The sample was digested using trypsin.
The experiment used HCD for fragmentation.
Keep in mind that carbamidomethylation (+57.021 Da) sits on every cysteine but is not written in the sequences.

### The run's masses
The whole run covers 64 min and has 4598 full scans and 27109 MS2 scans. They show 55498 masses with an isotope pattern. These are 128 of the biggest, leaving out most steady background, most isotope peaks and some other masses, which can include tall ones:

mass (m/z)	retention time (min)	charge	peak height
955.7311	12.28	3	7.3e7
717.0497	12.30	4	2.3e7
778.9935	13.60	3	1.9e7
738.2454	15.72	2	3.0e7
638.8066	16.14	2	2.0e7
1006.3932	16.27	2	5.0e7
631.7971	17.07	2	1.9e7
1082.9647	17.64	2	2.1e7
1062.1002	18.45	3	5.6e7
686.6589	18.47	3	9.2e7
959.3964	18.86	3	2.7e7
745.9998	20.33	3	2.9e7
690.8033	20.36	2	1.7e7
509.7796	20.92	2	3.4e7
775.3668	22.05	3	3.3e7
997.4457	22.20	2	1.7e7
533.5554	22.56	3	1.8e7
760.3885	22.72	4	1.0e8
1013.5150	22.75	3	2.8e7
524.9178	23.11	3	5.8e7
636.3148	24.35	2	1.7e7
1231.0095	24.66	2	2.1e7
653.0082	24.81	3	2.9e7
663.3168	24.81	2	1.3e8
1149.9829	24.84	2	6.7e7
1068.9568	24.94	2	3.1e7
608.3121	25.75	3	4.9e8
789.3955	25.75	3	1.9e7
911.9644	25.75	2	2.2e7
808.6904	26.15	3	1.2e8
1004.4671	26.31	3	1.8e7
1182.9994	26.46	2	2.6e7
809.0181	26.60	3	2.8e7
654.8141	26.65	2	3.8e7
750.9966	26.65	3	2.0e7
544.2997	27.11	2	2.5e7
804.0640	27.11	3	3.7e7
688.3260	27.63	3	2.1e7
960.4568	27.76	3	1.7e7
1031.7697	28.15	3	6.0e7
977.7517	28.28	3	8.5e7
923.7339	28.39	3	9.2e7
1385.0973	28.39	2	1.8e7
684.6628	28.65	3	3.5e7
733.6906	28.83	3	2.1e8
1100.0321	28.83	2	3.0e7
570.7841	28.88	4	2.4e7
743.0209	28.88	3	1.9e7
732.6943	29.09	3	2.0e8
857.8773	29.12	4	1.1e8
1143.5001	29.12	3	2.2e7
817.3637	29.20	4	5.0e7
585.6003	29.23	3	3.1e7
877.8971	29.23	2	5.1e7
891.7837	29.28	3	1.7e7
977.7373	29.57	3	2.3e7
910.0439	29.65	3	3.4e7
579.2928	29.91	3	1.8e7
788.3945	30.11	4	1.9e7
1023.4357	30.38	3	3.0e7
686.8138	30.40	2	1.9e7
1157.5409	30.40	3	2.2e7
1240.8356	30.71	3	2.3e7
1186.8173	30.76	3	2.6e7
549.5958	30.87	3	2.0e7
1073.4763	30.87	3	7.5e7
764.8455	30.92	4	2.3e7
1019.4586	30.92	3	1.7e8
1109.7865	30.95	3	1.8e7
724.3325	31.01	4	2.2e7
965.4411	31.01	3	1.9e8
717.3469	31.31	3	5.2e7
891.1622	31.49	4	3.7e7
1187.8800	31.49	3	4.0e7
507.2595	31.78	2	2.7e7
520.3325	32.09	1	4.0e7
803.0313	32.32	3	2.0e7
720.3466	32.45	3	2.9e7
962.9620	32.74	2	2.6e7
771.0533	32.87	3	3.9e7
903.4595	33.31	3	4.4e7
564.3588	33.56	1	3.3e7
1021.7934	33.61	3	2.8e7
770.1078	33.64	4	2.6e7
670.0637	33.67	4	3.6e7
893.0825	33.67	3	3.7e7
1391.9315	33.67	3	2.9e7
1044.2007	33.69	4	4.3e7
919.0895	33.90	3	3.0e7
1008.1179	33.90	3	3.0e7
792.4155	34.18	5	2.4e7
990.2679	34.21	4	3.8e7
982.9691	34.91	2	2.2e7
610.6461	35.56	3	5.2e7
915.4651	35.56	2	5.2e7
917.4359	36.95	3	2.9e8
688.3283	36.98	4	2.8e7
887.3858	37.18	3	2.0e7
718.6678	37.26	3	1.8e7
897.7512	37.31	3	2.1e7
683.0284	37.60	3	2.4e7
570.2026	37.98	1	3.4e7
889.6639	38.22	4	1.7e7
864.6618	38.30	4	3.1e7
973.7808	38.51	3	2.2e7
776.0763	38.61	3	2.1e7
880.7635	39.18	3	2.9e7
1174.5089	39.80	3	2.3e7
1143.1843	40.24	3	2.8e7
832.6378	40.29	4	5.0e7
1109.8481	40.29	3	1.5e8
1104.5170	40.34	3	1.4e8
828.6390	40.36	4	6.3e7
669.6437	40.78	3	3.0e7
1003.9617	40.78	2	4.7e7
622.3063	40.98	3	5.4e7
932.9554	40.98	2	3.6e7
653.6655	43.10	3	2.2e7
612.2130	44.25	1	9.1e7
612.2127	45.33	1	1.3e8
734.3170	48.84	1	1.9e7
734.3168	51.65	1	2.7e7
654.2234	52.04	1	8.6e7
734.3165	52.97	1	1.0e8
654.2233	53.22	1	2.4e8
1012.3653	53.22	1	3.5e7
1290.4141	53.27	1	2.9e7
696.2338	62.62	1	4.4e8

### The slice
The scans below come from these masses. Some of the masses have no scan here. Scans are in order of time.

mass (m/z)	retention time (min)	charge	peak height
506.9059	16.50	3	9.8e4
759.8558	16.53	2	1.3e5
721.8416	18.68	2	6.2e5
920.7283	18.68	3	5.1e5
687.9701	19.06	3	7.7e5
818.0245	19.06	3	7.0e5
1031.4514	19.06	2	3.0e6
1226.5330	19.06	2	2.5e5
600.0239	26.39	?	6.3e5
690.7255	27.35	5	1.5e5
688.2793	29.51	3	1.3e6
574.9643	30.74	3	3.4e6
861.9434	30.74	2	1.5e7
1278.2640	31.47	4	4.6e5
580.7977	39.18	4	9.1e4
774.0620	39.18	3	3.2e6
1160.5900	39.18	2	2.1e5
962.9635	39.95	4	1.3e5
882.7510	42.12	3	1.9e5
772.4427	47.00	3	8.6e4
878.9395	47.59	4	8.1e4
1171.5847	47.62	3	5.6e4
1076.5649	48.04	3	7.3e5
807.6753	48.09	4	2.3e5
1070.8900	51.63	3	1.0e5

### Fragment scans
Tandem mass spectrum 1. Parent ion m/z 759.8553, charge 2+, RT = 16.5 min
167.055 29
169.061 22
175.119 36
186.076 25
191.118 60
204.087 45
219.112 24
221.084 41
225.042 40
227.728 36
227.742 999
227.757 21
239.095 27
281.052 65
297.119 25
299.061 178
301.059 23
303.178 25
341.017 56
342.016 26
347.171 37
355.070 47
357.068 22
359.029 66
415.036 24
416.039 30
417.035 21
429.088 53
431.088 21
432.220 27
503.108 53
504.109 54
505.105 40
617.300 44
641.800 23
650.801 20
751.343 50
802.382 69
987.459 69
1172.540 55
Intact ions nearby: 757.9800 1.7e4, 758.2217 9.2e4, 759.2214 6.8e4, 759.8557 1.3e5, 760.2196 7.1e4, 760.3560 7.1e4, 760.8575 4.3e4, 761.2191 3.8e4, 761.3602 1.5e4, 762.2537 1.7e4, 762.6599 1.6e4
Possible peptides: {"AFQGQGQGQGQEQR": "near certain"}
What each peak is: 175.119 [y1]; 191.118 [a2]; 219.112 [b2]; 303.178 [y2]; 347.171 [b3]; 432.220 [y3]; 617.300 [y5]; 641.800 [y12-H2O++]; 650.801 [y12++]; 751.343 [precursor-NH3++]; 802.382 [y7]; 987.459 [y9]; 1172.540 [y11]

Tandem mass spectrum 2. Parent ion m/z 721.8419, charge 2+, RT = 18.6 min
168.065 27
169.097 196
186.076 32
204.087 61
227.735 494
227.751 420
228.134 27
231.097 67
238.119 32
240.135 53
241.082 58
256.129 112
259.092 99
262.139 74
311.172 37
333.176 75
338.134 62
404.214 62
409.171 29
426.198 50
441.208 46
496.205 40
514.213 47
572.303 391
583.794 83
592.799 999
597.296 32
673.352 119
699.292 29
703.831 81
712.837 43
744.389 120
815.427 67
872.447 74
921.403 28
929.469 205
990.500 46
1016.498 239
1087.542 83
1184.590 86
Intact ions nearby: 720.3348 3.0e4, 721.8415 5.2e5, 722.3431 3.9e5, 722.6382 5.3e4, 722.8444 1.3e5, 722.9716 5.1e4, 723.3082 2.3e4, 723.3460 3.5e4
Possible peptides: {"EEPASGGAATPAAADK": "near certain"}
What each peak is: 169.097 [int(PA)]; 231.097 [a2]; 238.119 [int(PAS-H2O)]; 240.135 [int(PAA)]; 241.082 [b2-H2O]; 256.129 [int(PAS)]; 259.092 [b2]; 262.139 [y2]; 311.172 [int(PAAA)]; 333.176 [y3]; 338.134 [b3-H2O]; 404.214 [y4]; 409.171 [b4-H2O]; 426.198 [int(PAAAD)]; 441.208 [int(PASGGA)]; 496.205 [b5-H2O]; 514.213 [b5]; 572.303 [y6]; 583.794 [y14-H2O++]; 592.799 [y14++]; 673.352 [y7]; 699.292 [b8]; 712.837 [precursor-H2O++]; 744.389 [y8]; 815.427 [y9]; 872.447 [y10]; 929.469 [y11]; 1016.498 [y12]; 1087.542 [y13]; 1184.590 [y14]

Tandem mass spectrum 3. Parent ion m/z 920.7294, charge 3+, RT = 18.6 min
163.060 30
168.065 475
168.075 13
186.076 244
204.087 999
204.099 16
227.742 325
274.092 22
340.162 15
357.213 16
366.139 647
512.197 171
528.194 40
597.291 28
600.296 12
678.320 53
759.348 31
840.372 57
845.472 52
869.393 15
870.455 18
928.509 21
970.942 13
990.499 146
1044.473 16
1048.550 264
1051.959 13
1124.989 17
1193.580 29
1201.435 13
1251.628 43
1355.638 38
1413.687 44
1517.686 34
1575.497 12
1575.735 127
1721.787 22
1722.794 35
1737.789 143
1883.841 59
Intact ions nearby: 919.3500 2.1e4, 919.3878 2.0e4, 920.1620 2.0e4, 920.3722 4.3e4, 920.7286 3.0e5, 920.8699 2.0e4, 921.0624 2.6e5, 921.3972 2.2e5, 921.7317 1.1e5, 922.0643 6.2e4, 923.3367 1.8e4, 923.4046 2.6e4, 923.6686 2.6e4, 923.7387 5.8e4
Possible peptides: no reliable match

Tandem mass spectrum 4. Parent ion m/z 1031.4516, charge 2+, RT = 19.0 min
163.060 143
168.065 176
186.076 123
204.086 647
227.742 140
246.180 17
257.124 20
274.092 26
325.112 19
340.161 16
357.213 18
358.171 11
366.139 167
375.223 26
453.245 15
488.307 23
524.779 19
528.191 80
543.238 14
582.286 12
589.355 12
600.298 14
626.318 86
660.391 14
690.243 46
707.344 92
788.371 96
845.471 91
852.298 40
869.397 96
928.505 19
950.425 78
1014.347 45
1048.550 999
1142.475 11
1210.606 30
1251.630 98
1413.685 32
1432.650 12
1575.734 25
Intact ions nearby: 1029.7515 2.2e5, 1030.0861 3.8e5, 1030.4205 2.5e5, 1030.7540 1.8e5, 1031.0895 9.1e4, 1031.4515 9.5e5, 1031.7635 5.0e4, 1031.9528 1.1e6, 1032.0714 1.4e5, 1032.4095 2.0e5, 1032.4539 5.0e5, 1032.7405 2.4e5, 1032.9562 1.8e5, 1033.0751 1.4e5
Possible peptides: {"AN[Glycan:HexNAc2Hex5]ATIEVK": "very likely"}
What each peak is: 168.065 [HexNAc-2H2O oxonium]; 186.076 [HexNAc-H2O oxonium]; 204.086 [HexNAc oxonium]; 246.180 [y2]; 257.124 [b3]; 340.161 [b4-H2O]; 357.213 [y3-H2O]; 358.171 [b4]; 366.139 [HexHexNAc oxonium]; 375.223 [y3]; 453.245 [b5-H2O]; 488.307 [y4]; 524.779 [Y1++]; 528.191 [Hex2HexNAc oxonium]; 582.286 [b6-H2O]; 589.355 [y5]; 600.298 [b6]; 626.318 [Y2++]; 660.391 [y6]; 707.344 [Y3++]; 788.371 [Y4++]; 845.471 [Y0]; 869.397 [Y5++]; 1048.550 [Y1]; 1251.630 [Y2]; 1413.685 [Y3]; 1575.734 [Y4]

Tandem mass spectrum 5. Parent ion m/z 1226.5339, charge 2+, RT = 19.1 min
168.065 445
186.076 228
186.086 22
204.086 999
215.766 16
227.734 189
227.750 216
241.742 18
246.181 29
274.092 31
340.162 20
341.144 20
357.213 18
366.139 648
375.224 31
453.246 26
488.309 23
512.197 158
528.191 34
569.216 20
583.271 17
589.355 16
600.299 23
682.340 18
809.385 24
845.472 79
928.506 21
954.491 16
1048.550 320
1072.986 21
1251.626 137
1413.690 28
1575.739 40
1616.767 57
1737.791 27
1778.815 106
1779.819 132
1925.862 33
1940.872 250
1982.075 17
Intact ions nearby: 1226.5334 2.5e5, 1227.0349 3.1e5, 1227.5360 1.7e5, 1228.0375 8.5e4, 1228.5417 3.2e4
Possible peptides: {"AN[Glycan:HexNAc4Hex4Fuc1]ATIEVK": "very likely"}
What each peak is: 168.065 [HexNAc-2H2O oxonium]; 186.076 [HexNAc-H2O oxonium]; 186.086 [b2]; 204.086 [HexNAc oxonium]; 246.181 [y2]; 340.162 [b4-H2O]; 341.144 [b4-NH3]; 357.213 [y3-H2O]; 366.139 [HexHexNAc oxonium]; 375.224 [y3]; 453.246 [b5-H2O]; 488.309 [y4]; 512.197 [HexHexNAcFuc oxonium]; 528.191 [Hex2HexNAc oxonium]; 583.271 [b6-NH3]; 589.355 [y5]; 600.299 [b6]; 682.340 [b7-NH3]; 845.472 [Y0]; 1048.550 [Y1]; 1251.626 [Y2]; 1413.690 [Y3]; 1575.739 [Y4]; 1737.791 [Y5]

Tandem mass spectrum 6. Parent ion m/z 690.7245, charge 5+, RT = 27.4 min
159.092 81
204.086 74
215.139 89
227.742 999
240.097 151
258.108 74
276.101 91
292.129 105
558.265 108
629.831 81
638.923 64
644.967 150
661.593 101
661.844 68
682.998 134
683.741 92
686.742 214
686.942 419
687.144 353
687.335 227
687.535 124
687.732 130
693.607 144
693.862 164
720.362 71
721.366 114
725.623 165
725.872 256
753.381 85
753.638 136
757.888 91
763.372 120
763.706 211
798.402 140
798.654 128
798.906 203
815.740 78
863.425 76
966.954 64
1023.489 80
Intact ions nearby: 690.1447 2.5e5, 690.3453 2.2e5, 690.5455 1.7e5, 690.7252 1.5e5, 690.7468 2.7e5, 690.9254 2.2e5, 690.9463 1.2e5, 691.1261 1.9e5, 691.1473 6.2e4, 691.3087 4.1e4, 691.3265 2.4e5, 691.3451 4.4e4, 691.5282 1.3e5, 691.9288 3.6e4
Possible peptides: {"SREESSGEGSGVEILANRPYTDGPGGNGQYTHK": "toss-up"}
What each peak is: 558.265 [y11++]; 644.967 [y18+++]; 720.362 [y20+++]; 763.372 [y21+++]; 763.706 [y21+++ isotope]; 863.425 [y25+++]; 966.954 [y18++]; 1023.489 [y19++]

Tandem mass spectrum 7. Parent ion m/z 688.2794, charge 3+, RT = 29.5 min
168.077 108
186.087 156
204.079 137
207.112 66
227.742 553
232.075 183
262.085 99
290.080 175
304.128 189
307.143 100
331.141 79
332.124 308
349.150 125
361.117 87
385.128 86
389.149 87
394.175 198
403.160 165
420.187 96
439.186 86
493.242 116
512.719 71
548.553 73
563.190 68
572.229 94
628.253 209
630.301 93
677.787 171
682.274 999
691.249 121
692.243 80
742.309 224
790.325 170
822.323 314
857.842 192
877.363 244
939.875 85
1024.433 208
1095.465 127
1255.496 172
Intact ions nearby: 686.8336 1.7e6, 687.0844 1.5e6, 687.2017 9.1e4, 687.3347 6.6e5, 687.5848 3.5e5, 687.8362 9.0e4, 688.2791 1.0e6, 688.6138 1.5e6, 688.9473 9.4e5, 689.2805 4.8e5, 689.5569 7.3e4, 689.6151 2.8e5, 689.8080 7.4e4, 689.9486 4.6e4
Possible peptides: {"QGYACEVCAFSCHVSCK": "near certain"}
What each peak is: 168.077 [b2-H2O]; 186.087 [b2]; 204.079 [int(AC-CO)]; 232.075 [int(AC)]; 262.085 [int(CE-CO)]; 290.080 [int(CE)]; 307.143 [y2]; 331.141 [b3-H2O]; 332.124 [b3-NH3]; 349.150 [b3]; 361.117 [int(ACE)]; 385.128 [int(SCH)]; 389.149 [int(CEV)]; 394.175 [y3]; 403.160 [b4-NH3]; 420.187 [b4]; 439.186 [y7++]; 493.242 [y4]; 512.719 [y8++]; 563.190 [b5-NH3]; 572.229 [y14+++]; 628.253 [y10++]; 630.301 [y5]; 677.787 [y11++]; 682.274 [precursor-H2O+++]; 691.249 [b6-H2O]; 742.309 [y12++]; 790.325 [y6]; 822.323 [y13++]; 857.842 [y14++]; 877.363 [y7]; 1024.433 [y8]; 1095.465 [y9]; 1255.496 [y10]

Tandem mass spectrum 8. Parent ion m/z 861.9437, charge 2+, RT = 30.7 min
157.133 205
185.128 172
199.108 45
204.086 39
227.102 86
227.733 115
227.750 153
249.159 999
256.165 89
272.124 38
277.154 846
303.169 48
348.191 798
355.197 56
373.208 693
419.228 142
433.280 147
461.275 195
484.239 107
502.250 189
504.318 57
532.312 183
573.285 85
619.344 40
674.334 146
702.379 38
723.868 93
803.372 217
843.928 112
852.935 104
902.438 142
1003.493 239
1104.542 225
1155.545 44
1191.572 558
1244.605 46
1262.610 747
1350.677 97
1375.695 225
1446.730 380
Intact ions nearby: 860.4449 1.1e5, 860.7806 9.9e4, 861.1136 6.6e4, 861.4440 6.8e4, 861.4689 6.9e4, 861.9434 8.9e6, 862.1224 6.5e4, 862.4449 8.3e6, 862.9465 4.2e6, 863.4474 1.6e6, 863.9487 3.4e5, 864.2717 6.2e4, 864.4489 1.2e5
Possible peptides: {"YIAIASTTVETAEPEK": "near certain"}
What each peak is: 157.133 [int(IA-CO)]; 185.128 [int(IA)]; 199.108 [int(EP-CO)]; 227.102 [int(EP)]; 249.159 [a2]; 256.165 [int(AIA)]; 277.154 [b2]; 348.191 [b3]; 355.197 [y3-H2O]; 373.208 [y3]; 433.280 [a4]; 461.275 [b4]; 484.239 [y4-H2O]; 502.250 [y4]; 504.318 [a5]; 532.312 [b5]; 573.285 [y5]; 619.344 [b6]; 674.334 [y6]; 702.379 [b7-H2O]; 723.868 [y14++]; 803.372 [y7]; 852.935 [precursor-H2O++]; 902.438 [y8]; 1003.493 [y9]; 1104.542 [y10]; 1191.572 [y11]; 1244.605 [y12-H2O]; 1262.610 [y12]; 1350.677 [b13]; 1375.695 [y13]; 1446.730 [y14]

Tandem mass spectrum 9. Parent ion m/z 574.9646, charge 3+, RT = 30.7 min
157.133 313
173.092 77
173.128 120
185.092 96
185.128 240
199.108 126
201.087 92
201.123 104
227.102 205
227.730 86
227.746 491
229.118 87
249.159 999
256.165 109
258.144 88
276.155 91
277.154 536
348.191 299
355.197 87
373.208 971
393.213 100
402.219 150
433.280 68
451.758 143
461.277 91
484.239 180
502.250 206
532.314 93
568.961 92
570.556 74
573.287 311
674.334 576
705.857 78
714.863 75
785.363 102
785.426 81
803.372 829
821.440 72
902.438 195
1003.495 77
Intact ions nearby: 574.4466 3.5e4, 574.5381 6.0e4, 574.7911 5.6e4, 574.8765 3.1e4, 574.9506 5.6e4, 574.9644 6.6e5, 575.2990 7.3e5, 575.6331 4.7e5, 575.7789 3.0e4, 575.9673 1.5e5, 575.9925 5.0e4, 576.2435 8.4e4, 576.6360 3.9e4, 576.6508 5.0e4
The same neutral mass as scan 8, in a different charge state and at about the same time. The peaks in common include scan 8's b5, y3, y4, y5, y6, y7, y8 and y9.
Possible peptides: {"YIAIASTTVETAEPEK": "near certain"}
What each peak is: 157.133 [int(IA-CO)]; 173.092 [int(TA)]; 173.128 [int(TV-CO)]; 185.128 [int(IA)]; 199.108 [int(EP-CO)]; 201.087 [int(AE)]; 201.123 [int(TV)]; 227.102 [int(EP)]; 229.118 [int(VE)]; 249.159 [a2]; 256.165 [int(AIA)]; 258.144 [y2-H2O]; 276.155 [y2]; 277.154 [b2]; 348.191 [b3]; 355.197 [y3-H2O]; 373.208 [y3]; 433.280 [a4]; 461.277 [b4]; 484.239 [y4-H2O]; 502.250 [y4]; 532.314 [b5]; 568.961 [precursor-H2O+++]; 573.287 [y5]; 674.334 [y6]; 714.863 [y14-H2O++]; 785.363 [y7-H2O]; 803.372 [y7]; 821.440 [b8]; 902.438 [y8]; 1003.495 [y9]

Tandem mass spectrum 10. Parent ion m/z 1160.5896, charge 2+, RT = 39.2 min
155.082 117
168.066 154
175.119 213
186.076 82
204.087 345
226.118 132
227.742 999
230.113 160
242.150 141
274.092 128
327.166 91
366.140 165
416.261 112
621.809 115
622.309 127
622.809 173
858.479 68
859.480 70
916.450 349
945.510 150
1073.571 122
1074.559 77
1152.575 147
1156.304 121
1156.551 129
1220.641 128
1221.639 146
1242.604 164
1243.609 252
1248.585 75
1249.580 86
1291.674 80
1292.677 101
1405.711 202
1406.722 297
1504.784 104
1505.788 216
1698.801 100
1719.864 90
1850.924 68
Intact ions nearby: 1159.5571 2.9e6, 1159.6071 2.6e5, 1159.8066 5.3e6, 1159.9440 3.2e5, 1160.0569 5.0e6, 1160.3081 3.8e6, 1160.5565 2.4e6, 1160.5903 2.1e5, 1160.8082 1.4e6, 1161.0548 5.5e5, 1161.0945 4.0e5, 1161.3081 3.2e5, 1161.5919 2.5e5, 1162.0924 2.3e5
Possible peptides: {"IQTQMDVVNAFQSGGSIQGALR": "very likely"}
What each peak is: 175.119 [y1]; 242.150 [b2]; 416.261 [y4]; 858.479 [y9]; 859.480 [y9 isotope]; 916.450 [y18-H2O++]; 945.510 [y10]; 1073.571 [y11]; 1220.641 [y12]; 1221.639 [y12 isotope]; 1291.674 [y13]; 1292.677 [y13 isotope]; 1405.711 [y14]; 1406.722 [y14 isotope]; 1504.784 [y15]

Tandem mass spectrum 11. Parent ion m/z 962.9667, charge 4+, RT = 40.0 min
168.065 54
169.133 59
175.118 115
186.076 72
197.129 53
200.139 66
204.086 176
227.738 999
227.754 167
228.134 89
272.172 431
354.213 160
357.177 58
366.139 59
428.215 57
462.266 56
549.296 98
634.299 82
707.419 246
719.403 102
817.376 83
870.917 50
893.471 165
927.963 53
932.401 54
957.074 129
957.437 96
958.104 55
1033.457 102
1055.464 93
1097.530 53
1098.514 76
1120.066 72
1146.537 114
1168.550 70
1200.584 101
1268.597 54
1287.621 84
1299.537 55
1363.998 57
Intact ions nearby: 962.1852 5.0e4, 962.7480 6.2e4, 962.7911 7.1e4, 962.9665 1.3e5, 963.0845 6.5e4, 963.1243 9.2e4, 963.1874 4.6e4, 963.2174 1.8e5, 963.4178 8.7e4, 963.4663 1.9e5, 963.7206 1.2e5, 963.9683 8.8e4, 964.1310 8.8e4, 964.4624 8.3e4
Possible peptides: {"SSVQSFTPSPVEYNSPGLSSNSPVLSGSYSSGISSLSR": "toss-up"}
What each peak is: 175.118 [y1]; 462.266 [y4]; 549.296 [y5]; 719.403 [y7]; 817.376 [b8-NH3]; 893.471 [y9]; 1120.066 [y23++]; 1200.584 [y12]; 1287.621 [y13]

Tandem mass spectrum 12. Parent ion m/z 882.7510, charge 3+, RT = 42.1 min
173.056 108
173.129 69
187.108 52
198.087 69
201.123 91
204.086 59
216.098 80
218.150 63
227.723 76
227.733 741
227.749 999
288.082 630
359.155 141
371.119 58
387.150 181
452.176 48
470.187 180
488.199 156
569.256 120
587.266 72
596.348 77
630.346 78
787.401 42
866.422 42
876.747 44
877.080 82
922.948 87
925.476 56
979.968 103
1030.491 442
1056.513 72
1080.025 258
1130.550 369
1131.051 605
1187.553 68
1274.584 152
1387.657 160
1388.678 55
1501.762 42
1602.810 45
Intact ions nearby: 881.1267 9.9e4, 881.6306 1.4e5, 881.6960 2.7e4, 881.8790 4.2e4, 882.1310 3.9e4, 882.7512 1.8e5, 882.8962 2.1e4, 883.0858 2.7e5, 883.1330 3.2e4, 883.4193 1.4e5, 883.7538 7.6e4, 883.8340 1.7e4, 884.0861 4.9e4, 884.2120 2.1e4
Possible peptides: {"DGDVTVTNDGATILSMMDVDHQIAK": "near certain"}
What each peak is: 173.056 [b2]; 198.087 [int(TN-H2O)]; 201.123 [y2-NH3]; 216.098 [int(TN)]; 218.150 [y2]; 288.082 [b3]; 359.155 [a4]; 387.150 [b4]; 470.187 [b5-H2O]; 488.199 [b5]; 569.256 [b6-H2O]; 587.266 [b6]; 596.348 [y5]; 876.747 [precursor-H2O+++]; 877.080 [precursor-NH3+++]; 922.948 [y17++]; 925.476 [y8]; 979.968 [y18++]; 1030.491 [y19++]; 1056.513 [y9]; 1080.025 [y20++]; 1130.550 [y21++]; 1131.051 [y21++ isotope]; 1187.553 [y10]; 1274.584 [y11]; 1387.657 [y12]

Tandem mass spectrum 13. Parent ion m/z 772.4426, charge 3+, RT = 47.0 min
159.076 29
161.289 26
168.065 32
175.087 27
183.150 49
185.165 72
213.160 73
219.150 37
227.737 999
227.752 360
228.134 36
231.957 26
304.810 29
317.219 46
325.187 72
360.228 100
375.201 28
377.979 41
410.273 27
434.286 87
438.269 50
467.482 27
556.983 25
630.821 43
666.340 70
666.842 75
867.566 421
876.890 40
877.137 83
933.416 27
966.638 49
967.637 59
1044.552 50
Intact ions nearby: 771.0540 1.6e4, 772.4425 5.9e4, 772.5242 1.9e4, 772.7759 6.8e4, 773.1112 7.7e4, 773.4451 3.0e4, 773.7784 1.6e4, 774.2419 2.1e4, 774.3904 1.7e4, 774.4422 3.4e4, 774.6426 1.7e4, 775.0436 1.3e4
Possible peptides: {"VIFVQGGGTGQFSAVPLNLIGLK": "very likely"}
What each peak is: 185.165 [a2]; 213.160 [b2]; 317.219 [y3]; 325.187 [int(PLN)]; 360.228 [b3]; 375.201 [int(FVQ)]; 434.286 [y8++]; 438.269 [int(PLNL)]; 867.566 [y8]; 966.638 [y9]; 967.637 [y9 isotope]; 1044.552 [b11]

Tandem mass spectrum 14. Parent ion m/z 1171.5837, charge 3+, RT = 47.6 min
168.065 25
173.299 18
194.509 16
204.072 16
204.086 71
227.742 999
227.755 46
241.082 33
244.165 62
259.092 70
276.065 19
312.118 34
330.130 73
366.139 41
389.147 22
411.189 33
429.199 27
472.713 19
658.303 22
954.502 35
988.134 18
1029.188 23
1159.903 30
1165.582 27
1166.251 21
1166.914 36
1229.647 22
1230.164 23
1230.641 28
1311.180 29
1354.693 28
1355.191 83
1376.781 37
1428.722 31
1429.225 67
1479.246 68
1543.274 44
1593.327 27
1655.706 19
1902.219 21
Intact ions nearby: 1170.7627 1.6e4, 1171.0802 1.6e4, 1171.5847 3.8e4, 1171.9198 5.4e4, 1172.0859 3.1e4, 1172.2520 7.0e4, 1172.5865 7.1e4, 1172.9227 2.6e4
Possible peptides: {"EEAVQTFSYLCDLIESNHPIVLGPNNTNLPK": "very likely"}
What each peak is: 241.082 [b2-H2O]; 244.165 [y2]; 259.092 [b2]; 312.118 [b3-H2O]; 330.130 [b3]; 389.147 [int(LCD)]; 411.189 [b4-H2O]; 429.199 [b4]; 658.303 [b6]; 954.502 [y9]; 1165.582 [precursor-H2O+++]; 1229.647 [y22++]; 1311.180 [y23++]; 1354.693 [y24++]; 1355.191 [y24++ isotope]; 1376.781 [y13]

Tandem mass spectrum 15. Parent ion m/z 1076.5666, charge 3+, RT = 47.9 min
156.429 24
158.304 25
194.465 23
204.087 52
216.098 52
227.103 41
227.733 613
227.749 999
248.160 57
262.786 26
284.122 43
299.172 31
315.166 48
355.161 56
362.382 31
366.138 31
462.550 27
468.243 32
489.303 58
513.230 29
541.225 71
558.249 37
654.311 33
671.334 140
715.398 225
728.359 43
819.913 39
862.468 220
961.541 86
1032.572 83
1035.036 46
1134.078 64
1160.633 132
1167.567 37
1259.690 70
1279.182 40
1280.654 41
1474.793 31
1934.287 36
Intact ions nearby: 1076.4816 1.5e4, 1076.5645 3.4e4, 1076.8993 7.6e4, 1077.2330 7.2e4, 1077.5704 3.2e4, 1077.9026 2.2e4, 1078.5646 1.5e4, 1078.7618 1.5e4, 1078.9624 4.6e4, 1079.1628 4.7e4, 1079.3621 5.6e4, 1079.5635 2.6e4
Possible peptides: {"QDSNLIGPEGGVLSSTVVSQVQAVFPEGALTK": "very likely"}
What each peak is: 216.098 [a2]; 248.160 [y2]; 284.122 [int(GPE)]; 299.172 [int(VQA)]; 315.166 [int(SNL)]; 355.161 [int(PEGA)]; 468.243 [int(PEGAL)]; 489.303 [y5]; 541.225 [b5-NH3]; 558.249 [b5]; 654.311 [b6-NH3]; 671.334 [b6]; 715.398 [y7]; 728.359 [b7]; 862.468 [y8]; 961.541 [y9]; 1032.572 [y10]; 1160.633 [y11]; 1167.567 [b12]; 1259.690 [y12]; 1279.182 [y26++]; 1280.654 [b13]; 1474.793 [y14]

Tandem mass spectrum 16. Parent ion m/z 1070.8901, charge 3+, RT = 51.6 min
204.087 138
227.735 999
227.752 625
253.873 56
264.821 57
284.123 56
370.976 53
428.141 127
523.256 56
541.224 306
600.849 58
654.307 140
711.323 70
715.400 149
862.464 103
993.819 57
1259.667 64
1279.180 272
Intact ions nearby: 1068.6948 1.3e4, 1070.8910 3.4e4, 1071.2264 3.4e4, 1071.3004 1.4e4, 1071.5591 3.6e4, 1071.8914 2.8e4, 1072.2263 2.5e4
Compared with scan 15, the neutral mass is about 17.03 Da lighter. Shared peaks include scan 15's y7, y8 and y26++. Shifted by that mass: scan 15's b5 to 541.224, b6 to 654.307, b7 to 711.323.
Possible peptides: {"[Gln->pyro-Glu]-QDSNLIGPEGGVLSSTVVSQVQAVFPEGALTK": "toss-up"}
What each peak is: 284.123 [int(GPE)]; 428.141 [b4]; 541.224 [b5]; 654.307 [b6]; 711.323 [b7]; 715.400 [y7]; 862.464 [y8]; 1279.180 [y26++]

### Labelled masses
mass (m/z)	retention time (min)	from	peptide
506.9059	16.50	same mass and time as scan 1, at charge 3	AFQGQGQGQGQEQR
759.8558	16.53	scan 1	AFQGQGQGQGQEQR
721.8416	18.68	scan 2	EEPASGGAATPAAADK
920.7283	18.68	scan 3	unlabelled
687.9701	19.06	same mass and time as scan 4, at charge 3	AN[Glycan:HexNAc2Hex5]ATIEVK
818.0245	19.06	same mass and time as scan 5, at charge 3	AN[Glycan:HexNAc4Hex4Fuc1]ATIEVK
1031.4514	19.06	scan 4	AN[Glycan:HexNAc2Hex5]ATIEVK
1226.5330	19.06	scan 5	AN[Glycan:HexNAc4Hex4Fuc1]ATIEVK
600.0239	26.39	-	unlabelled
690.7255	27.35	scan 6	SREESSGEGSGVEILANRPYTDGPGGNGQYTHK (uncertain)
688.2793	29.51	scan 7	QGYACEVCAFSCHVSCK
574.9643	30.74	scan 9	YIAIASTTVETAEPEK
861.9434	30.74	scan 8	YIAIASTTVETAEPEK
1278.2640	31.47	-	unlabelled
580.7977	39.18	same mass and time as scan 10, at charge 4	IQTQMDVVNAFQSGGSIQGALR
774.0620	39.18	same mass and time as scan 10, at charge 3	IQTQMDVVNAFQSGGSIQGALR
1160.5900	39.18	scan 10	IQTQMDVVNAFQSGGSIQGALR
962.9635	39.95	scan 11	SSVQSFTPSPVEYNSPGLSSNSPVLSGSYSSGISSLSR (uncertain)
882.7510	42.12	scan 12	DGDVTVTNDGATILSMMDVDHQIAK
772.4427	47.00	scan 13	VIFVQGGGTGQFSAVPLNLIGLK
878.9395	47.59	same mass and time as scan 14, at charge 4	EEAVQTFSYLCDLIESNHPIVLGPNNTNLPK
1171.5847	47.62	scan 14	EEAVQTFSYLCDLIESNHPIVLGPNNTNLPK
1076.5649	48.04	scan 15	QDSNLIGPEGGVLSSTVVSQVQAVFPEGALTK
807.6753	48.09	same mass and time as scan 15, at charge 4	QDSNLIGPEGGVLSSTVVSQVQAVFPEGALTK
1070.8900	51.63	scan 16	[Gln->pyro-Glu]-QDSNLIGPEGGVLSSTVVSQVQAVFPEGALTK (uncertain)